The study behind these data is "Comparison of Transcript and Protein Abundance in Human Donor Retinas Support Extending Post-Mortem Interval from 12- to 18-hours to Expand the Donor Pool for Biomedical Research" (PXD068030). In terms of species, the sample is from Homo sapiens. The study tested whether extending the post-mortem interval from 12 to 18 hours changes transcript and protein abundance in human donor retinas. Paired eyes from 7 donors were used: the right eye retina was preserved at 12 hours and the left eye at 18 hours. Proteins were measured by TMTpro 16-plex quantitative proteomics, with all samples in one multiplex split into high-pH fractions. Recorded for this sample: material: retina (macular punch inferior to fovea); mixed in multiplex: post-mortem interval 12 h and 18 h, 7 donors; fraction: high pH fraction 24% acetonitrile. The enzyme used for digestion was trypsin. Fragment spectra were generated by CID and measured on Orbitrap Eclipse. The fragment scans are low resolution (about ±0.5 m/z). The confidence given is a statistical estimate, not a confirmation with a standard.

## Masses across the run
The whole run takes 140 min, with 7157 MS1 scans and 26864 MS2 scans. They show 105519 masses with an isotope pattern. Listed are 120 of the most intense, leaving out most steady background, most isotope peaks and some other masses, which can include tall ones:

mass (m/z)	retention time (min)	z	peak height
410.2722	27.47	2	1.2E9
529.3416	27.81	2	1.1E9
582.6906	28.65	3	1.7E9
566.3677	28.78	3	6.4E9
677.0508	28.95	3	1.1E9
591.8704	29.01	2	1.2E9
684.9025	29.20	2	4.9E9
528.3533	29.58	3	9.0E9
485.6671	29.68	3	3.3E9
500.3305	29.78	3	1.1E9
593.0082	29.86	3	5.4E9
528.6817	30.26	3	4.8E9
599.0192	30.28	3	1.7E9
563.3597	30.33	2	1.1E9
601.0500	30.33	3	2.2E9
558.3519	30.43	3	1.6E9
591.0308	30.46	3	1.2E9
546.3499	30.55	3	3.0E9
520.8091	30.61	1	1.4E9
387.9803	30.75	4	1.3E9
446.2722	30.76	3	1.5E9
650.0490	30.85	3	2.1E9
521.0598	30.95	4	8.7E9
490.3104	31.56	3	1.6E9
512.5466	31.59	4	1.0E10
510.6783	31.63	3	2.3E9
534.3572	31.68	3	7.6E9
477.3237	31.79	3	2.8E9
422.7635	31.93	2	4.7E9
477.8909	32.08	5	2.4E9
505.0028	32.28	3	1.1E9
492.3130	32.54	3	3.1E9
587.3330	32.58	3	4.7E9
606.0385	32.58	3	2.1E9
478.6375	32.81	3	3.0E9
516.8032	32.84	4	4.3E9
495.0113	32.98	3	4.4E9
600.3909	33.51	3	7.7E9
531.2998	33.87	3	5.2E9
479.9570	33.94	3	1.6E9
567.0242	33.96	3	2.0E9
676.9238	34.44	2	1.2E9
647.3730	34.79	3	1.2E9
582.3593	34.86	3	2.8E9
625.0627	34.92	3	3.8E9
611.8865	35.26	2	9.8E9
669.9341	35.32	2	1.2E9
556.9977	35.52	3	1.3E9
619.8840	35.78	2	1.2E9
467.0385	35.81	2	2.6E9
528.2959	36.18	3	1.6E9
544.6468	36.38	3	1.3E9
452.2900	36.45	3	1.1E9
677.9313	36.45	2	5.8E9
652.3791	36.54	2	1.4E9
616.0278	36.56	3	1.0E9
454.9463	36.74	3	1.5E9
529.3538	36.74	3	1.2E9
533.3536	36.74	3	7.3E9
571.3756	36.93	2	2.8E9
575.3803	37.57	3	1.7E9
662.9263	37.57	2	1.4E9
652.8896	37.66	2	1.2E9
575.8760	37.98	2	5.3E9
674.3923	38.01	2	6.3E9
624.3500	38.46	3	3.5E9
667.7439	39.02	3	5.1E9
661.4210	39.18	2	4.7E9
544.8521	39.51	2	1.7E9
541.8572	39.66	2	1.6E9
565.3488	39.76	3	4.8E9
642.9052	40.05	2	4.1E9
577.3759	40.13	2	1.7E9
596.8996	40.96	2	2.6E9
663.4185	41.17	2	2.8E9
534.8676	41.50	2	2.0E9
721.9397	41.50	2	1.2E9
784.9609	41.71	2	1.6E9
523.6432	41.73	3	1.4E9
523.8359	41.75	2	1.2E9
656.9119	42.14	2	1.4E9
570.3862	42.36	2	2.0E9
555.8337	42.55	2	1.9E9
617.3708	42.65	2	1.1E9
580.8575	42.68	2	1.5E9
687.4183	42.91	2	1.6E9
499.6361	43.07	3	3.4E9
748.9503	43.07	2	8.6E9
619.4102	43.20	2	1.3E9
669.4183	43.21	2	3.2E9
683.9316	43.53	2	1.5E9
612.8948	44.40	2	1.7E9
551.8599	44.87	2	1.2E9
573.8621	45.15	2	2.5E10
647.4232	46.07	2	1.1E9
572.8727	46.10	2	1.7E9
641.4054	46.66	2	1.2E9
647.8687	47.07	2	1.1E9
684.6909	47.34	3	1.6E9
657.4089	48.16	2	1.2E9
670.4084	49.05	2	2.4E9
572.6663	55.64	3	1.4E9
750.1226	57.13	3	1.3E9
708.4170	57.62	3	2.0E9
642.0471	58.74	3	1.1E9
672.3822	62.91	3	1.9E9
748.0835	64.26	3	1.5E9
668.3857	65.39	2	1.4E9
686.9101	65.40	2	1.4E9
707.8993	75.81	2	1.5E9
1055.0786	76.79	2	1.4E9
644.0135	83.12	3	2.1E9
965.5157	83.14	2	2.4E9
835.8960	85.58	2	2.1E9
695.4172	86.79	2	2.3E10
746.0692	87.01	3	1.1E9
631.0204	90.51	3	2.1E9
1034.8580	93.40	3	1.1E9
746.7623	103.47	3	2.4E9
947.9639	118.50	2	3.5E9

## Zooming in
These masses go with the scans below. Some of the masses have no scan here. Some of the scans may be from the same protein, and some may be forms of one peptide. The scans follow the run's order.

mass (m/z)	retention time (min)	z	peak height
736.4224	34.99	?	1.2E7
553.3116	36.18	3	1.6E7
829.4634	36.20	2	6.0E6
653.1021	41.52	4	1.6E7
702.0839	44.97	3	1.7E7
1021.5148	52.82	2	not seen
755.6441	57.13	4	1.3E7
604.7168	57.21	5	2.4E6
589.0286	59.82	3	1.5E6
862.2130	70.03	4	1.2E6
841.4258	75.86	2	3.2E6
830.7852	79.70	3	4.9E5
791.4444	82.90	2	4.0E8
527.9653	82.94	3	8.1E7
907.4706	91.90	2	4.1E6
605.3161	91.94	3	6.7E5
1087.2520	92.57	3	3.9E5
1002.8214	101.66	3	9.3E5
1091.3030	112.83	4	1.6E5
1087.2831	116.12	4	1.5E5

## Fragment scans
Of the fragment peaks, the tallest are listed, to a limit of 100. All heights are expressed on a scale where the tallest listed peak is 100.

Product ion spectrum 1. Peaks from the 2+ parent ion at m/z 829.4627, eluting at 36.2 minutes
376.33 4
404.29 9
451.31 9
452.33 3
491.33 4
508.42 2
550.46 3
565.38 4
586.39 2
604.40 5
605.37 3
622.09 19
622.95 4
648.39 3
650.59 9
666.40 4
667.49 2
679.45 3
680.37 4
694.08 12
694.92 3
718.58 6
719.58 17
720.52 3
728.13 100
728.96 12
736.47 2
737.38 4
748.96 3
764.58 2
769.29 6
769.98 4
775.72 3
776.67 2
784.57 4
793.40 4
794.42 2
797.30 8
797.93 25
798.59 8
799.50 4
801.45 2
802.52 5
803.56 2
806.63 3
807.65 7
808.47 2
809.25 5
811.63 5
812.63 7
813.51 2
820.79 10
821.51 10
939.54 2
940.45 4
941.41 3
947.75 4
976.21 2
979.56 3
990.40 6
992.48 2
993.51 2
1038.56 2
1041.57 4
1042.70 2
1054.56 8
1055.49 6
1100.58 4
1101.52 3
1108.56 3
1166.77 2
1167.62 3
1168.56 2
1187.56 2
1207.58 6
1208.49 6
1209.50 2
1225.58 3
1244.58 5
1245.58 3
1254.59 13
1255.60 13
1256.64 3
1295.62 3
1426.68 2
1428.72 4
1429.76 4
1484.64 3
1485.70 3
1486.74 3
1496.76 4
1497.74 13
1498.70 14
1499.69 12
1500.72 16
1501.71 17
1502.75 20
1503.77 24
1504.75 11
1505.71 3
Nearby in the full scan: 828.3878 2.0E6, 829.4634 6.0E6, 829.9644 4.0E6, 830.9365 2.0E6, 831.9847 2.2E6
Sequence: (+304.21)-VSINNC(+57.02)TNK(+304.21) (90%)
Protein: Arrestin-C (ARR3, P36575)
Assignments: y1 at 451.31, y2 at 565.38, y3 at 666.40, y5 at 940.45, y6 at 1054.56, y7 at 1167.62, y8 at 1254.59, b1 at 404.29, b2 at 491.33, b3 at 604.40, b4 at 718.58, b6 at 992.48, b8 at 1207.58, y3-H2O at 648.39, b3-H2O at 586.39, a1 at 376.33, prec-H2O++ at 820.79, y1 isotope at 452.33, b3 isotope at 605.37, y5 isotope at 941.41, y6 isotope at 1055.49, y7 isotope at 1168.56, y8 isotope at 1255.60

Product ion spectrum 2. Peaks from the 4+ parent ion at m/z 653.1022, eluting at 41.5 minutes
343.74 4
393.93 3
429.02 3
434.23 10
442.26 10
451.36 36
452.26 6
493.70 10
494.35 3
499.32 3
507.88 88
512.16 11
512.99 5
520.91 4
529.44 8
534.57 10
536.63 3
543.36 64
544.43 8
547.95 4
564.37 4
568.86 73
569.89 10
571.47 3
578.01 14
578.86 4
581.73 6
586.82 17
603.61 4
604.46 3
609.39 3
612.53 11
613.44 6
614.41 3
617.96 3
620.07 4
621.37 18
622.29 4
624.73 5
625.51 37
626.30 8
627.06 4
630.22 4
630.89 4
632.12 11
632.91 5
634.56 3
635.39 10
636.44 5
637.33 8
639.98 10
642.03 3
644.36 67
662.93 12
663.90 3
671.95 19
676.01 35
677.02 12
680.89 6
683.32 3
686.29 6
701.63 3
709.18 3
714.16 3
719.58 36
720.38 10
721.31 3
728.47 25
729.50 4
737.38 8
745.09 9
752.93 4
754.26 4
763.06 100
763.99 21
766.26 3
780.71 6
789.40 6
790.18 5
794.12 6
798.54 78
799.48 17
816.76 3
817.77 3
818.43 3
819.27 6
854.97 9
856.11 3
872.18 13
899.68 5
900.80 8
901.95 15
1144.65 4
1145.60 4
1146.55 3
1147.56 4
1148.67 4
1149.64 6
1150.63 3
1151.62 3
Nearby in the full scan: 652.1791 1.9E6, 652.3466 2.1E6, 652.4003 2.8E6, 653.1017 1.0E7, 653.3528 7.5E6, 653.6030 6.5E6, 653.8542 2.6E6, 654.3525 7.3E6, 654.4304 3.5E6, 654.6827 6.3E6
Sequence: (+304.21)-HEDTNLASSTIIRPGM(+15.99)DK(+304.21) (98%)
Protein: Arrestin-C (ARR3, P36575)
Assignments: y1 at 451.36, y7++ at 568.86, y8++ at 625.51, y9++ at 676.01, y10++ at 719.58, y11++ at 763.06, y12++ at 798.54, y13++ at 854.97, b1 at 442.26, b3 at 686.29, b6++ at 507.88, b8++ at 586.82, b11++ at 737.38, b13++ at 872.18, b9-H2O++ at 621.37, b10-H2O++ at 671.95, b11-H2O++ at 728.47, y5++ or y1-NH3 at 434.23, a2 or b7++ at 543.36, y1 isotope at 452.26

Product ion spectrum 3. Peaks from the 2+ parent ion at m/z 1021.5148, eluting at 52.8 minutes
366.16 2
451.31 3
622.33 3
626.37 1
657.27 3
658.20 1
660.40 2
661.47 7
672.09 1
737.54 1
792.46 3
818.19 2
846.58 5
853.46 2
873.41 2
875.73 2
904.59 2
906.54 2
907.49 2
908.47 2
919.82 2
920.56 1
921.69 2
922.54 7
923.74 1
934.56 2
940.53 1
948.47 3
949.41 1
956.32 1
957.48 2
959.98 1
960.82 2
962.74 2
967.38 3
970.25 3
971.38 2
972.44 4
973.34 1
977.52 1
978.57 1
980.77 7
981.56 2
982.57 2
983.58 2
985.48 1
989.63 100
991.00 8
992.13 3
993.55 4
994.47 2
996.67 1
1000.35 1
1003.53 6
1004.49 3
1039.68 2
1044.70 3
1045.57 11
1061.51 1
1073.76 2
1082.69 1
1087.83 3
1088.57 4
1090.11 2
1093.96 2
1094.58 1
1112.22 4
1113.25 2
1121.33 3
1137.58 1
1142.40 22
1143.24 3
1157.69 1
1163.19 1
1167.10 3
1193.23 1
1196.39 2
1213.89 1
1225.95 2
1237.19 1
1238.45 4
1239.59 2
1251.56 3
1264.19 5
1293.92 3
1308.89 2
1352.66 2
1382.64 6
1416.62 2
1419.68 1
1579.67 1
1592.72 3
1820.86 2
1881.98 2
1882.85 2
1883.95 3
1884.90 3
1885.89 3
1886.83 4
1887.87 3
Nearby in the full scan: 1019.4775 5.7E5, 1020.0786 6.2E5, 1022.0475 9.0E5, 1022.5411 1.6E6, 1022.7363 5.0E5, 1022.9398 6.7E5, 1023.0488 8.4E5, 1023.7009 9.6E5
Sequence: (+304.21)-SAYGGLQTSSYLM(+15.99)STR (60%)
Protein: Neurofilament light polypeptide (NEFL, P07196), if the peptide is right
Assignments: b6 at 853.46

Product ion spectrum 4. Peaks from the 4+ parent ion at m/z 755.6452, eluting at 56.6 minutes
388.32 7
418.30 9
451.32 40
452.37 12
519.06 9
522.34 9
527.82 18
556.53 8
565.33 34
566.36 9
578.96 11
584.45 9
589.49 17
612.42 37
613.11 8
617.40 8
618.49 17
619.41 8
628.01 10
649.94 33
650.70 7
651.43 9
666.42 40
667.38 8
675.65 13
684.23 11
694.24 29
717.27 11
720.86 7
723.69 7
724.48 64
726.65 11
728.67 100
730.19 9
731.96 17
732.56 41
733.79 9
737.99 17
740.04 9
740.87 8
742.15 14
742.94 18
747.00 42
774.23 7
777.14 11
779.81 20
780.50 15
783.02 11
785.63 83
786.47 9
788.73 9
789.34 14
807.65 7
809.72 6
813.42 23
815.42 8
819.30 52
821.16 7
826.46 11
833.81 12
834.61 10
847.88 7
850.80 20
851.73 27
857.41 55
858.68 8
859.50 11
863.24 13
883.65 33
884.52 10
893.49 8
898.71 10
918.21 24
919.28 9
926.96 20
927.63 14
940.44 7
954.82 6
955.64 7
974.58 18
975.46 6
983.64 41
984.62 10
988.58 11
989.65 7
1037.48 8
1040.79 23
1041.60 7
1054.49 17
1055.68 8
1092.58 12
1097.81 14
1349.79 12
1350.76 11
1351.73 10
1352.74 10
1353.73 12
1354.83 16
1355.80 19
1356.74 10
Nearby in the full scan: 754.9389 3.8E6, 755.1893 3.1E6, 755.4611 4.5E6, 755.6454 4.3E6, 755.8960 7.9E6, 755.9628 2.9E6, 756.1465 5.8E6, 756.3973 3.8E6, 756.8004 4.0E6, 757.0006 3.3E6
Relative to scan 1, the neutral mass is about 1361.64 Da heavier. Recurring here: that scan's y1, y2, y3, y5 and y6.
Sequence: (+304.21)-EVHYHGEPISVNVSINNC(+57.02)TNK(+304.21) (99%)
Protein: Arrestin-C (ARR3, P36575)
Assignments: y1 at 451.32, y2 at 565.33, y3 at 666.42, y4 at 826.46, y5 at 940.44, y6 at 1054.49, y7++ at 584.45, y9 at 1353.73, b7++ at 578.96, b11++ at 777.14, b13++ at 883.65, b14++ at 926.96, b15++ at 983.64, b16++ at 1040.79, b17++ at 1097.81, b18+++ at 785.63, b19+++ at 819.30, b20+++ at 857.41, y6-NH3 at 1037.48, b4-H2O at 815.42, y1 isotope at 452.37, y2 isotope at 566.36, y3 isotope at 667.38, y6 isotope at 1055.68

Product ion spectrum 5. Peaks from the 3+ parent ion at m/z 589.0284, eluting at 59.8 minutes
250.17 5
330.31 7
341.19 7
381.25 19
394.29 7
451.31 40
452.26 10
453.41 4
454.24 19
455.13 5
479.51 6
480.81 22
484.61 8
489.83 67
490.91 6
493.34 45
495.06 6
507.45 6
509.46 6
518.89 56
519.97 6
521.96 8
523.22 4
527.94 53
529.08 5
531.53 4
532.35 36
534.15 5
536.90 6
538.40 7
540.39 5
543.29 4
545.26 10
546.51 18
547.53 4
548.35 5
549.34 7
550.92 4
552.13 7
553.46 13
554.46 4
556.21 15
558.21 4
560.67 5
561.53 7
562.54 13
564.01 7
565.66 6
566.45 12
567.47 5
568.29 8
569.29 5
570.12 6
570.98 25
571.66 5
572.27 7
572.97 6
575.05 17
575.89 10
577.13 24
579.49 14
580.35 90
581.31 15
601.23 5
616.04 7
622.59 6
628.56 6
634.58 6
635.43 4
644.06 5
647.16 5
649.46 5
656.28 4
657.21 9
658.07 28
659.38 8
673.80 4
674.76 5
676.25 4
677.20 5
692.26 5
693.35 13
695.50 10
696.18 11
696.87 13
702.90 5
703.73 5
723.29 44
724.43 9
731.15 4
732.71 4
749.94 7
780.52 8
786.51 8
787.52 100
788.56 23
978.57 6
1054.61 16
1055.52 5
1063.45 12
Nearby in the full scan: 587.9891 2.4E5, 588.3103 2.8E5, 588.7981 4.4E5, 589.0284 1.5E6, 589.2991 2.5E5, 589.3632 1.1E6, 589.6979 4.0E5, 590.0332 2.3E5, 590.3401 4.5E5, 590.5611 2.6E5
Sequence: (+304.21)-IQLQPTSIEK(+304.21) (99%)
Protein: Mannose-1-phosphate guanylyltransferase catalytic subunit beta (GMPPB, Q9Y5P6)
Assignments: y1 at 451.31, y2 at 580.35, y3 at 693.35, y4 at 780.52, y6 at 978.57, y6++ at 489.83, b2 at 546.51, b3 at 659.38, b4 at 787.52, b6++ at 493.34, b9++ at 658.07, y6-H2O++ at 480.81, b7-H2O at 1054.61, b7-H2O++ at 527.94, y1 isotope at 452.26, b2 isotope at 547.53, y2 isotope at 581.31, b4 isotope at 788.56, b7-H2O isotope at 1055.52

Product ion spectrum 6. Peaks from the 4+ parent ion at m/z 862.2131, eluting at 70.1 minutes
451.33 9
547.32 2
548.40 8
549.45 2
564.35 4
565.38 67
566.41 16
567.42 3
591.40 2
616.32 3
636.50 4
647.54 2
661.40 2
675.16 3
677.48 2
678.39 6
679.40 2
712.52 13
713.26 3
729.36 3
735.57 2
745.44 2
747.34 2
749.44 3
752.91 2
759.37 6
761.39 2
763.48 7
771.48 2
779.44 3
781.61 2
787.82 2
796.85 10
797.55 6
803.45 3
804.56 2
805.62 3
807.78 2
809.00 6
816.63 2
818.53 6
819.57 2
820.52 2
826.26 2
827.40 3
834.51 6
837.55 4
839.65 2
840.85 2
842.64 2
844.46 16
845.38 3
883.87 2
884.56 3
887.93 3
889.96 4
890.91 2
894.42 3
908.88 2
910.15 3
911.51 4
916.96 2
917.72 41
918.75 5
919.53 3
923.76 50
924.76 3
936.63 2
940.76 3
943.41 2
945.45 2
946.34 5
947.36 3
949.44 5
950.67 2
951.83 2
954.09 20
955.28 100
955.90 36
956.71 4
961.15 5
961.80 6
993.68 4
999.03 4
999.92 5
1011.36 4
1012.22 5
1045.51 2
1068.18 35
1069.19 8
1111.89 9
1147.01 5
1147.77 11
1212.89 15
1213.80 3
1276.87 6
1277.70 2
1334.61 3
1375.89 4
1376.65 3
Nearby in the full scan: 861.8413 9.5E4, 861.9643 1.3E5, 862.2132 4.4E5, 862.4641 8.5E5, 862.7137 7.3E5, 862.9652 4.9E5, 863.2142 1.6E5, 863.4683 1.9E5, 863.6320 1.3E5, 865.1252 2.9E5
Sequence: (+304.21)-QLQELEDK(+304.21)QN(+0.98)ADISAMQDTINK(+304.21) (60%) or (+304.21)-Q(+0.98)LQELEDK(+304.21)QNADISAMQDTINK(+304.21) (15%) or (+304.21)-QLQELEDK(+304.21)Q(+0.98)NADISAMQDTINK(+304.21) (10%) or (+304.21)-QLQ(+0.98)ELEDK(+304.21)QNADISAMQDTINK(+304.21) (10%)
The site of the modification is ambiguous.
Protein: Neurofilament light polypeptide (NEFL, P07196)
Assignments (best match): y1 at 451.33, y2 at 565.38, y3 at 678.39, y4 at 779.44, y17+++ at 844.46, b4 at 803.45, b6 at 1045.51, b11++ at 954.09, b13++ at 1068.18, b14++ at 1111.89, b16++ at 1212.89, b8++ or y12-H2O++ at 796.85, y2 isotope at 566.41, y3 isotope at 679.40, b4 isotope at 804.56

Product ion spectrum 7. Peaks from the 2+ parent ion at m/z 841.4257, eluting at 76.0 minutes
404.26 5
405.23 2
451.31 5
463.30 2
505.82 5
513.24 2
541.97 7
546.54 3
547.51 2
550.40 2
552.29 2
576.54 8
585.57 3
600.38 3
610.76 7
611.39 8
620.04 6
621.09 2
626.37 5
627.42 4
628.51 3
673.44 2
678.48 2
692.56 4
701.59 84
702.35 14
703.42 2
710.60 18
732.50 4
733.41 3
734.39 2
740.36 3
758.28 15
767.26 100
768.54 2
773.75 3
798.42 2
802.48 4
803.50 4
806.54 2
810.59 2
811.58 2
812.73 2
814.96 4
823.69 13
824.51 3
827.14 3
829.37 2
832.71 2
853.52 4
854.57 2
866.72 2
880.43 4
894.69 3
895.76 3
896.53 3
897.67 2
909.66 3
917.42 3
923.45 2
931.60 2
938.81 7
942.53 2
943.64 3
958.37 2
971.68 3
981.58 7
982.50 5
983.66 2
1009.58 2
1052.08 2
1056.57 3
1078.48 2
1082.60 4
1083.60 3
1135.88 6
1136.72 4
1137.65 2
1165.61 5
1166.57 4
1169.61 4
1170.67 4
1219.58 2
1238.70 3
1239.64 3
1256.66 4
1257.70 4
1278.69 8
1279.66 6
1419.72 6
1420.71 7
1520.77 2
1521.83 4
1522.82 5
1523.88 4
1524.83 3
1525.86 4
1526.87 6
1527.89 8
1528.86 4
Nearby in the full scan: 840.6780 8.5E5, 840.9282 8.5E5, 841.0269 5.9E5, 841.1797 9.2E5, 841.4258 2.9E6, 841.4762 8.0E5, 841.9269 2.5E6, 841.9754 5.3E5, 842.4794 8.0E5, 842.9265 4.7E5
Sequence: (+304.21)-SAYGGLQTSSYLM (99%)
Protein: Neurofilament light polypeptide (NEFL, P07196)
Assignments: y4 at 513.24, y5 at 600.38, y6 at 701.59, y7 at 829.37, y8 at 942.53, y10 at 1056.57, y11 at 1219.58, b2 at 463.30, b3 at 626.37, b5 at 740.36, b6 at 853.52, b8 at 1082.60, b9 at 1169.61, b10 at 1256.66, b11 at 1419.72, b10-H2O at 1238.70, b6 isotope at 854.57, b8 isotope at 1083.60, b11 isotope at 1420.71

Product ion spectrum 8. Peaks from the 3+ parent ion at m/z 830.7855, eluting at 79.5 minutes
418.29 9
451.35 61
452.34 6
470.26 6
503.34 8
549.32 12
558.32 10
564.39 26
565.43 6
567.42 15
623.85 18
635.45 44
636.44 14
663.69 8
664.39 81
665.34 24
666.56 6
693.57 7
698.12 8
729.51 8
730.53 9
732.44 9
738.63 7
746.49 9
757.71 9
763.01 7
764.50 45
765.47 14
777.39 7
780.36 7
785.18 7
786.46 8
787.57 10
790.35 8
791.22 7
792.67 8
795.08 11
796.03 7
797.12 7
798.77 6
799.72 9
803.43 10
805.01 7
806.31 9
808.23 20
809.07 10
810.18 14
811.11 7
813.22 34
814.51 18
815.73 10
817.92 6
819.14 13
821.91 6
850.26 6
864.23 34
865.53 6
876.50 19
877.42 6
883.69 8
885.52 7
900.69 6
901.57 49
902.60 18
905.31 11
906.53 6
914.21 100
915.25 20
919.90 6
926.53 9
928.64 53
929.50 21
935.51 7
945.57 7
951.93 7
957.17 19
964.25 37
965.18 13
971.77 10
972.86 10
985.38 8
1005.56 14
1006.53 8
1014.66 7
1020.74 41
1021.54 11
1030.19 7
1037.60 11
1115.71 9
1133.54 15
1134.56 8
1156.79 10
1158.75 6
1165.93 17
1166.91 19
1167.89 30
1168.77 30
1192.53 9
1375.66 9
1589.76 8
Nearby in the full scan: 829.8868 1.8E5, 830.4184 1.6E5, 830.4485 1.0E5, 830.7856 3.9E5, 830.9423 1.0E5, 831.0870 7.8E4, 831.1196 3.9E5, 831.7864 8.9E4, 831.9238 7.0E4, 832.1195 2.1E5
Sequence: (+304.21)-IMDPDEQLETLHEALK(+304.21) (99%)
Protein: N-chimaerin (CHN1, P15882)
Assignments: y1 at 451.35, y2 at 564.39, y3 at 635.45, y4 at 764.50, y5 at 901.57, y6 at 1014.66, y7 at 1115.71, y11++ at 808.23, y12++ at 865.53, y13++ at 914.21, y14++ at 971.77, b1 at 418.29, b2 at 549.32, b3 at 664.39, b5 at 876.50, b6 at 1005.56, b7 at 1133.54, b8++ at 623.85, b9 at 1375.66, b11 at 1589.76, b12++ at 864.23, b13++ at 928.64, b14++ at 964.25, b15++ at 1020.74, y4-H2O at 746.49, b11-H2O++ at 786.46, y1 isotope at 452.34, y2 isotope at 565.43, b3 isotope at 665.34, y4 isotope at 765.47, b5 isotope at 877.42, y5 isotope at 902.60, b6 isotope at 1006.53, b7 isotope at 1134.56

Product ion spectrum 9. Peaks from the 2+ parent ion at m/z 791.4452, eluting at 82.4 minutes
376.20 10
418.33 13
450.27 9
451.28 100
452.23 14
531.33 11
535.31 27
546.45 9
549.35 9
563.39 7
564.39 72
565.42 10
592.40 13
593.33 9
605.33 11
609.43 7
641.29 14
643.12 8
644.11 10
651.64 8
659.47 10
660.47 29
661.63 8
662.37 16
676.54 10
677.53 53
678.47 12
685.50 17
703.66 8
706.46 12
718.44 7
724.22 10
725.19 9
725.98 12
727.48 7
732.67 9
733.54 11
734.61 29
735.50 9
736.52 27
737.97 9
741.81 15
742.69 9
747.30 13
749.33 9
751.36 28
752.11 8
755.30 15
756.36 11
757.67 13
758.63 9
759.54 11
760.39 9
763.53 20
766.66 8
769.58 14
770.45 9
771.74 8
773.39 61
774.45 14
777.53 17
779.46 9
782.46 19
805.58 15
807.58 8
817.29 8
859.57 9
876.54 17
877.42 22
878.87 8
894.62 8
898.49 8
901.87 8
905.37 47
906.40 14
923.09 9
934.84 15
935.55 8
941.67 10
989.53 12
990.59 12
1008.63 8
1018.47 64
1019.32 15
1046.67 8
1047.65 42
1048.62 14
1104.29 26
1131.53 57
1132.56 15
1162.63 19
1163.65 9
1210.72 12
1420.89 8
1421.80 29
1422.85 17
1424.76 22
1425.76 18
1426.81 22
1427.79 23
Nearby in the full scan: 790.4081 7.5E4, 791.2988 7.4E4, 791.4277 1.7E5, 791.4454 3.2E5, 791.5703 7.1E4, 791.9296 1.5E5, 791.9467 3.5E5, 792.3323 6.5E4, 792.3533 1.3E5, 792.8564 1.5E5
Sequence: (+304.21)-DDLEVIGLTFR (90%)
Protein: Arrestin-C (ARR3, P36575)
Assignments: y6 at 706.46, y7 at 805.58, y9 at 1047.65, y10 at 1162.63, b2 at 535.31, b4 at 777.53, b5 at 876.54, b6 at 989.53, b7 at 1046.67, b4-H2O at 759.54, a4 at 749.33, prec-H2O++ at 782.46, y9 isotope at 1048.62, y10 isotope at 1163.65

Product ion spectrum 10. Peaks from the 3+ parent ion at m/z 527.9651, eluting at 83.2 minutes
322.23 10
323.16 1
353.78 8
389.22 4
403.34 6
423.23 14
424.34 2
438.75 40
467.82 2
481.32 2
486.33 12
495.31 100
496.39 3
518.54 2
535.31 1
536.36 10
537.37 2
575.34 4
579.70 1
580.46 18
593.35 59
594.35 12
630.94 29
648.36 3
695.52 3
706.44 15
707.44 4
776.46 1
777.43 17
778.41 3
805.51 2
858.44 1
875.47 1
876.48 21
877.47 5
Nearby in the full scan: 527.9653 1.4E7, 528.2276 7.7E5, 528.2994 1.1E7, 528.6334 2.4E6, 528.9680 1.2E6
Same neutral mass as scan 9, in a different charge state. Shared peaks include that scan's b2, b4, b5, y6 and y7.
Sequence: (+304.21)-DDLEVIGLTFR (98%)
Protein: Arrestin-C (ARR3, P36575)
Assignments: y2 at 322.23, y3 at 423.23, y4 at 536.36, y5 at 593.35, y6 at 706.44, y6++ at 353.78, y7 at 805.51, y7++ at 403.34, b2 at 535.31, b3 at 648.36, b4 at 777.43, b4++ at 389.22, b5 at 876.48, b5++ at 438.75, b6++ at 495.31, b8++ at 580.46, b9++ at 630.94, y5-H2O at 575.34, b6-H2O++ at 486.33, b10-H2O++ at 695.52, y3 isotope at 424.34, y4 isotope at 537.37, y5 isotope at 594.35, y6 isotope at 707.44, b4 isotope at 778.41, b5 isotope at 877.47

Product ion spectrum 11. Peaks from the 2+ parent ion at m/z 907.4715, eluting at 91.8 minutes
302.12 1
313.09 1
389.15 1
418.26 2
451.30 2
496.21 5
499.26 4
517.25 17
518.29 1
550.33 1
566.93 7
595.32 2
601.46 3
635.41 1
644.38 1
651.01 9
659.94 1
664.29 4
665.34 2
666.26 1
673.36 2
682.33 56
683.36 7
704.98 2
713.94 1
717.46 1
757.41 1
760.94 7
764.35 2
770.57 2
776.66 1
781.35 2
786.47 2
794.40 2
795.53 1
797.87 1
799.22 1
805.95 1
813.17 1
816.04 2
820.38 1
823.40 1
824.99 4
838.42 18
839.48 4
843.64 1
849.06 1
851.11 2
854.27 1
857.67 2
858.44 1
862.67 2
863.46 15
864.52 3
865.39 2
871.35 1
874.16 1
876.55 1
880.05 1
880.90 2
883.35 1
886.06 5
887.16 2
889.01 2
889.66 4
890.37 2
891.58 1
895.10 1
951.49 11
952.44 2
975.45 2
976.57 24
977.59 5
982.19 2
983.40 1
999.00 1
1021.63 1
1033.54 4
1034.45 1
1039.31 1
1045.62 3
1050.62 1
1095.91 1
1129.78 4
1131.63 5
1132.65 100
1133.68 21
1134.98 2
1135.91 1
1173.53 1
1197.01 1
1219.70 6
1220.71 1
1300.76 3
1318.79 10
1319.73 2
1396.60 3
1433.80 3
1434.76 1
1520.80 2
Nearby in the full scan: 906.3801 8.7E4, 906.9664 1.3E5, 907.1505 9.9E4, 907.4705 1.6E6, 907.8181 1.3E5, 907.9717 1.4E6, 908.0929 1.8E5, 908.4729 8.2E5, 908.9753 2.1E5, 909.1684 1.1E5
Sequence: (+304.21)-LGC(+57.02)EVLGVSVDSQF (99%)
Protein: Peroxiredoxin-2 (PRDX2, P32119)
Assignments: y4 at 496.21, y5 at 595.32, y6 at 682.33, y7 at 781.35, y8 at 838.42, y9 at 951.49, y13 at 1396.60, b5 at 863.46, b6 at 976.57, b8 at 1132.65, b9 at 1219.70, b10 at 1318.79, b11 at 1433.80, b12 at 1520.80, y6-H2O at 664.29, b10-H2O at 1300.76, y6 isotope at 683.36, y8 isotope at 839.48, b5 isotope at 864.52, y9 isotope at 952.44, b6 isotope at 977.59, b8 isotope at 1133.68, b9 isotope at 1220.71, b10 isotope at 1319.73, b11 isotope at 1434.76

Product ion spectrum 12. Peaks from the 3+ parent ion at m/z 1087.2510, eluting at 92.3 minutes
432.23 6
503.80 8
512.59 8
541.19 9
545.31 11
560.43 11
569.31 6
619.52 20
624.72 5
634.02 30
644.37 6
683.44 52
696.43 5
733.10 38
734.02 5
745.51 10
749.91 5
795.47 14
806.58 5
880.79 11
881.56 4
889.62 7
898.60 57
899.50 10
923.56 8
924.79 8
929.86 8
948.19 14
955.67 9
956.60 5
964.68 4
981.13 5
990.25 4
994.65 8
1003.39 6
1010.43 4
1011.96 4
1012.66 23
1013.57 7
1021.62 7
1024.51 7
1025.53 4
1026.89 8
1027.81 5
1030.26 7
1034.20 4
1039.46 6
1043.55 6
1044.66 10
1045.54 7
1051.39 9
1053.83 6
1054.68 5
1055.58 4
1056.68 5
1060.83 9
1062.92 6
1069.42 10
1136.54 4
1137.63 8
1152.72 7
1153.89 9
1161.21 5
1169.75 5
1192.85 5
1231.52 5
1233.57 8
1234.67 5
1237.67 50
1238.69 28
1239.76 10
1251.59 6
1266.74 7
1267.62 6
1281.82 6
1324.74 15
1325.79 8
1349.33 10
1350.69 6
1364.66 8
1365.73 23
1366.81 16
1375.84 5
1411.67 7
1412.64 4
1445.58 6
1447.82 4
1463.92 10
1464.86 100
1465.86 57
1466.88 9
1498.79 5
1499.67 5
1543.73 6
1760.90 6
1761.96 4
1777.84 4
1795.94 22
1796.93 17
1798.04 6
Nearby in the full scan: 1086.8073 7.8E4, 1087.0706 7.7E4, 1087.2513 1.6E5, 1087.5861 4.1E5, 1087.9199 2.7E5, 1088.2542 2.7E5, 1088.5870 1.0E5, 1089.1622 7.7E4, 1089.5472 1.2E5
Sequence: (+304.21)-DLYVQTLQ(+0.98)VVPAESSSPQGPLTVLQER (95%)
Protein: Arrestin-C (ARR3, P36575)
Assignments: y3 at 432.23, y4 at 545.31, y5 at 644.37, y6 at 745.51, y8 at 955.67, y9 at 1012.66, y11 at 1237.67, y11++ at 619.52, y12 at 1324.74, y14 at 1498.79, y14++ at 749.91, y17 at 1795.94, y17++ at 898.60, y18++ at 948.19, y23++ at 1233.57, b3 at 696.43, b4 at 795.47, b5 at 923.56, b6 at 1024.51, b7 at 1137.63, b8 at 1266.74, b8++ at 634.02, b9 at 1365.73, b9++ at 683.44, b10 at 1464.86, b10++ at 733.10, b17++ at 1060.83, y9-H2O at 994.65, b10-NH3 at 1447.82, b23-H2O++ at 1349.33, y8 isotope at 956.60, y9 isotope at 1013.57, b6 isotope at 1025.53, y11 isotope at 1238.69, b8 isotope at 1267.62, y12 isotope at 1325.79, b9 isotope at 1366.81, b10 isotope at 1465.86, y14 isotope at 1499.67, y17 isotope at 1796.93

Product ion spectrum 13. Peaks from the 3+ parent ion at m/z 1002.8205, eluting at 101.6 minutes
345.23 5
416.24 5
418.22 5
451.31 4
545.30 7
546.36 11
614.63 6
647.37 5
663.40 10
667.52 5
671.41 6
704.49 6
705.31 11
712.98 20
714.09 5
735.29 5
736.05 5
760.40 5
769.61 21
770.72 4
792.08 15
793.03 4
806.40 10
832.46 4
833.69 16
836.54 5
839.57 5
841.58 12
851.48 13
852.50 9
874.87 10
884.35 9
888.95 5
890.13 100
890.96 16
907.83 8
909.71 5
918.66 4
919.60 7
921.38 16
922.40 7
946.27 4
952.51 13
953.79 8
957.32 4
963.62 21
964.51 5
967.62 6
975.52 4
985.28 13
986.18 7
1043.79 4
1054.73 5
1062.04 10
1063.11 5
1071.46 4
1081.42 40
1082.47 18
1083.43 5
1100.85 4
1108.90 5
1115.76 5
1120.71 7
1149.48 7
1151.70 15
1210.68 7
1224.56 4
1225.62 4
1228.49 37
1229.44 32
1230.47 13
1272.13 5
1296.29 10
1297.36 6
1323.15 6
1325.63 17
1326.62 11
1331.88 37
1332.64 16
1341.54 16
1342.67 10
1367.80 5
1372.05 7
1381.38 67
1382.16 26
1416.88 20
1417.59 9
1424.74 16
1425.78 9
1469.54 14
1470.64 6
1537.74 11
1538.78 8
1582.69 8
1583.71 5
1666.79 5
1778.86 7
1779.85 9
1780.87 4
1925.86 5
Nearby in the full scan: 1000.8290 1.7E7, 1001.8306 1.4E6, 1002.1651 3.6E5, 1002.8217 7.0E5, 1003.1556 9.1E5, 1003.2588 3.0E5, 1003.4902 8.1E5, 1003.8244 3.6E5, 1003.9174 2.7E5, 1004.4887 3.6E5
Sequence: (+304.21)-LQTGFTEN(+0.98)EVLQIFC(+57.02)DTC(+57.02)EAVAR (65%)
Protein: AP2-associated protein kinase 1 (AAK1, Q2M2I8), if the peptide is right
Assignments: y3 at 345.23, y4 at 416.24, y5 at 545.30, y6 at 705.31, y7 at 806.40, y8 at 921.38, y9 at 1081.42, y10 at 1228.49, y11 at 1341.54, y11++ at 671.41, y12 at 1469.54, y12++ at 735.29, y13 at 1582.69, y13++ at 792.08, y14++ at 841.58, y16 at 1925.86, b1 at 418.22, b2 at 546.36, b3 at 647.37, b4 at 704.49, b5 at 851.48, b6 at 952.51, b9 at 1325.63, b10 at 1424.74, b10++ at 712.98, b11 at 1537.74, b11++ at 769.61, b12++ at 833.69, b13 at 1778.86, b13++ at 890.13, b17++ at 1151.70, b19++ at 1296.29, b20++ at 1331.88, b21++ at 1381.38, b22++ at 1416.88, y14-H2O++ at 832.46, b11-H2O++ at 760.40, b14++ or y16++ at 963.62, b5 isotope at 852.50, y8 isotope at 922.40, y9 isotope at 1082.47, y10 isotope at 1229.44, b9 isotope at 1326.62, y11 isotope at 1342.67, b10 isotope at 1425.78, y12 isotope at 1470.64, b11 isotope at 1538.78, y13 isotope at 1583.71, b13 isotope at 1779.85

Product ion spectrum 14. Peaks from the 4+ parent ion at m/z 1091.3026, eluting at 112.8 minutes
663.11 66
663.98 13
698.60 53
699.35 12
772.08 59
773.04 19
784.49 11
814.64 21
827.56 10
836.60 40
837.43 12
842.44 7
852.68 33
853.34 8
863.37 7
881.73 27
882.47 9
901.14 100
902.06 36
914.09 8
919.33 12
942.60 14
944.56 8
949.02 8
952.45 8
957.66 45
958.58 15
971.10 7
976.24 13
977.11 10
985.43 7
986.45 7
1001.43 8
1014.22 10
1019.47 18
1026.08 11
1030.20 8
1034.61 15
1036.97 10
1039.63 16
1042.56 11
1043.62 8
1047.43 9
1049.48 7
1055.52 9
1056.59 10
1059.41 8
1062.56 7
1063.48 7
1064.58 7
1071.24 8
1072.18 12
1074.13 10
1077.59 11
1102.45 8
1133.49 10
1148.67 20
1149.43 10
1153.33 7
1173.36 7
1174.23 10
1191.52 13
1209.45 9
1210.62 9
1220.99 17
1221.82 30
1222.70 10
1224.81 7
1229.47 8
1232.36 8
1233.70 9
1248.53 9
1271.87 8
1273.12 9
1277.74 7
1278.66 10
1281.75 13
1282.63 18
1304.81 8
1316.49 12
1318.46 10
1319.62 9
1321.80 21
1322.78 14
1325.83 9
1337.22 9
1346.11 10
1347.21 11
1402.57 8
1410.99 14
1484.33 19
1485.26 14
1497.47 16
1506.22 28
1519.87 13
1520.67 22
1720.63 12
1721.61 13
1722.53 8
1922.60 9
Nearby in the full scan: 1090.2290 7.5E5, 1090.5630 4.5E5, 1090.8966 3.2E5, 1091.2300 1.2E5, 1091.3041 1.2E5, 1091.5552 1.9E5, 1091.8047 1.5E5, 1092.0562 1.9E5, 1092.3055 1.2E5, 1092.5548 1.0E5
Sequence: TDSLTGEDSLLDC(+57.02)SLLSNPTTDLLEEFAPTAISAPVHK(+304.21) (99%)
Protein: AP2-associated protein kinase 1 (AAK1, Q2M2I8)
Assignments: y4 at 784.49, y6 at 942.60, y7 at 1055.52, y10++ at 663.11, y11++ at 698.60, y12++ at 772.08, y13++ at 836.60, y14++ at 901.14, y15++ at 957.66, y16++ at 1014.22, y20+++ at 814.64, y21++ at 1278.66, y21+++ at 852.68, y22++ at 1321.80, y22+++ at 881.73, y23+++ at 919.33, y29+++ at 1153.33, b10 at 1019.47, b24++ at 1281.75, b25++ at 1346.11, b26++ at 1410.99, b27++ at 1484.33, b28++ at 1519.87, b12-H2O at 1229.47

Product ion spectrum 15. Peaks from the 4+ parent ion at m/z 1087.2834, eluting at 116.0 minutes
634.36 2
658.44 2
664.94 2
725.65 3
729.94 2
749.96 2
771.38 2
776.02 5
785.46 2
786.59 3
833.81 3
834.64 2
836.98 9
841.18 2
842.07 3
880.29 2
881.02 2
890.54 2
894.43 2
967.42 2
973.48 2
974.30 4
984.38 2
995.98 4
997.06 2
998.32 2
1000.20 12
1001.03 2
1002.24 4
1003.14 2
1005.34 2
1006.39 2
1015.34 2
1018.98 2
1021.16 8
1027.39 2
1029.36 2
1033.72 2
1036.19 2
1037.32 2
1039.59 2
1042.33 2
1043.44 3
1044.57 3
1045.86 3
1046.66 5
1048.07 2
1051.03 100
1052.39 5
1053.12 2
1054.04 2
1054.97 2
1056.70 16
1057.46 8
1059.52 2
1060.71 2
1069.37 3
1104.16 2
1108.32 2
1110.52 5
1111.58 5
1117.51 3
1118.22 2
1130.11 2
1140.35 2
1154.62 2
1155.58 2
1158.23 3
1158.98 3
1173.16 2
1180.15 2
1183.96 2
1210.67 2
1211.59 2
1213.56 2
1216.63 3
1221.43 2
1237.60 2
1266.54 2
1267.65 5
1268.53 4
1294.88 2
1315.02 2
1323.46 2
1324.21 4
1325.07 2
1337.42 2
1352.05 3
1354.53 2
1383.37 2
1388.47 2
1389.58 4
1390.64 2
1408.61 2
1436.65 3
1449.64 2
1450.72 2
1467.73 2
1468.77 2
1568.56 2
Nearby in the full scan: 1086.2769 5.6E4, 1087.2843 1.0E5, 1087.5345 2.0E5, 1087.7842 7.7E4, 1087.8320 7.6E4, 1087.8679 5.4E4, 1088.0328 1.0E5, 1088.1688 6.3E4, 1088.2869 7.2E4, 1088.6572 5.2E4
Sequence: (+304.21)-LYDEESLLSLTMSQDGFPNEDGEQMTPELLLLQER picked at isotope +1 (85%)
Protein: Chromodomain-helicase-DNA-binding protein 8 (CHD8, Q9HCK8)
Assignments: y9 at 1110.52, y10 at 1211.59, y18++ at 1056.70, y19++ at 1130.11, b8 at 1267.65, b10 at 1467.73, b8 isotope at 1268.53, b10 isotope at 1468.77

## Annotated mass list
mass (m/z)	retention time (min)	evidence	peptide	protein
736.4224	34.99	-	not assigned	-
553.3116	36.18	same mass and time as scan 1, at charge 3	(+304.21)-VSINNC(+57.02)TNK(+304.21)	ARR3
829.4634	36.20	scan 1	(+304.21)-VSINNC(+57.02)TNK(+304.21)	ARR3
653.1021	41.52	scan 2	(+304.21)-HEDTNLASSTIIRPGM(+15.99)DK(+304.21)	ARR3
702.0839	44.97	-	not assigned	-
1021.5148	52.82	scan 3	(+304.21)-SAYGGLQTSSYLM(+15.99)STR (uncertain)	NEFL, if the peptide is right
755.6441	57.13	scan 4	(+304.21)-EVHYHGEPISVNVSINNC(+57.02)TNK(+304.21)	ARR3
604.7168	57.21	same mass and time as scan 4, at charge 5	(+304.21)-EVHYHGEPISVNVSINNC(+57.02)TNK(+304.21)	ARR3
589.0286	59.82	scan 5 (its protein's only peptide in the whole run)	(+304.21)-IQLQPTSIEK(+304.21)	GMPPB (rests on one peptide)
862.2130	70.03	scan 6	(+304.21)-QLQELEDK(+304.21)QN(+0.98)ADISAMQDTINK(+304.21) (site uncertain)	NEFL
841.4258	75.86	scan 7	(+304.21)-SAYGGLQTSSYLM	NEFL
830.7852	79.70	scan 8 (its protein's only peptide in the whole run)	(+304.21)-IMDPDEQLETLHEALK(+304.21)	CHN1 (rests on one peptide)
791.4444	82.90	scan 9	(+304.21)-DDLEVIGLTFR	ARR3
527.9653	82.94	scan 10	(+304.21)-DDLEVIGLTFR	ARR3
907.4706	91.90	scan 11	(+304.21)-LGC(+57.02)EVLGVSVDSQF	PRDX2
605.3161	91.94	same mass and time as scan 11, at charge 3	(+304.21)-LGC(+57.02)EVLGVSVDSQF	PRDX2
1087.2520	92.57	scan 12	(+304.21)-DLYVQTLQ(+0.98)VVPAESSSPQGPLTVLQER	ARR3
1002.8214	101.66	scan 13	(+304.21)-LQTGFTEN(+0.98)EVLQIFC(+57.02)DTC(+57.02)EAVAR (uncertain)	AAK1, if the peptide is right
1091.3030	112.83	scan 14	TDSLTGEDSLLDC(+57.02)SLLSNPTTDLLEEFAPTAISAPVHK(+304.21)	AAK1
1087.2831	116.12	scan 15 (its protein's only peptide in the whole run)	(+304.21)-LYDEESLLSLTMSQDGFPNEDGEQMTPELLLLQER picked at isotope +1	CHD8 (rests on one peptide)

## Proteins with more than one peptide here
- Scans 1, 2, 4, 9, 10 and 12: 5 peptides of Arrestin-C (ARR3, P36575). These scans cover residues 62-72, 74-100, 203-223 and 292-309 of its 388 residues.
- Scans 6 and 7: 2 peptides of Neurofilament light polypeptide (NEFL, P07196). These scans cover residues 332-353 and 422-434 of its 543 residues. Scan 3 may belong here too.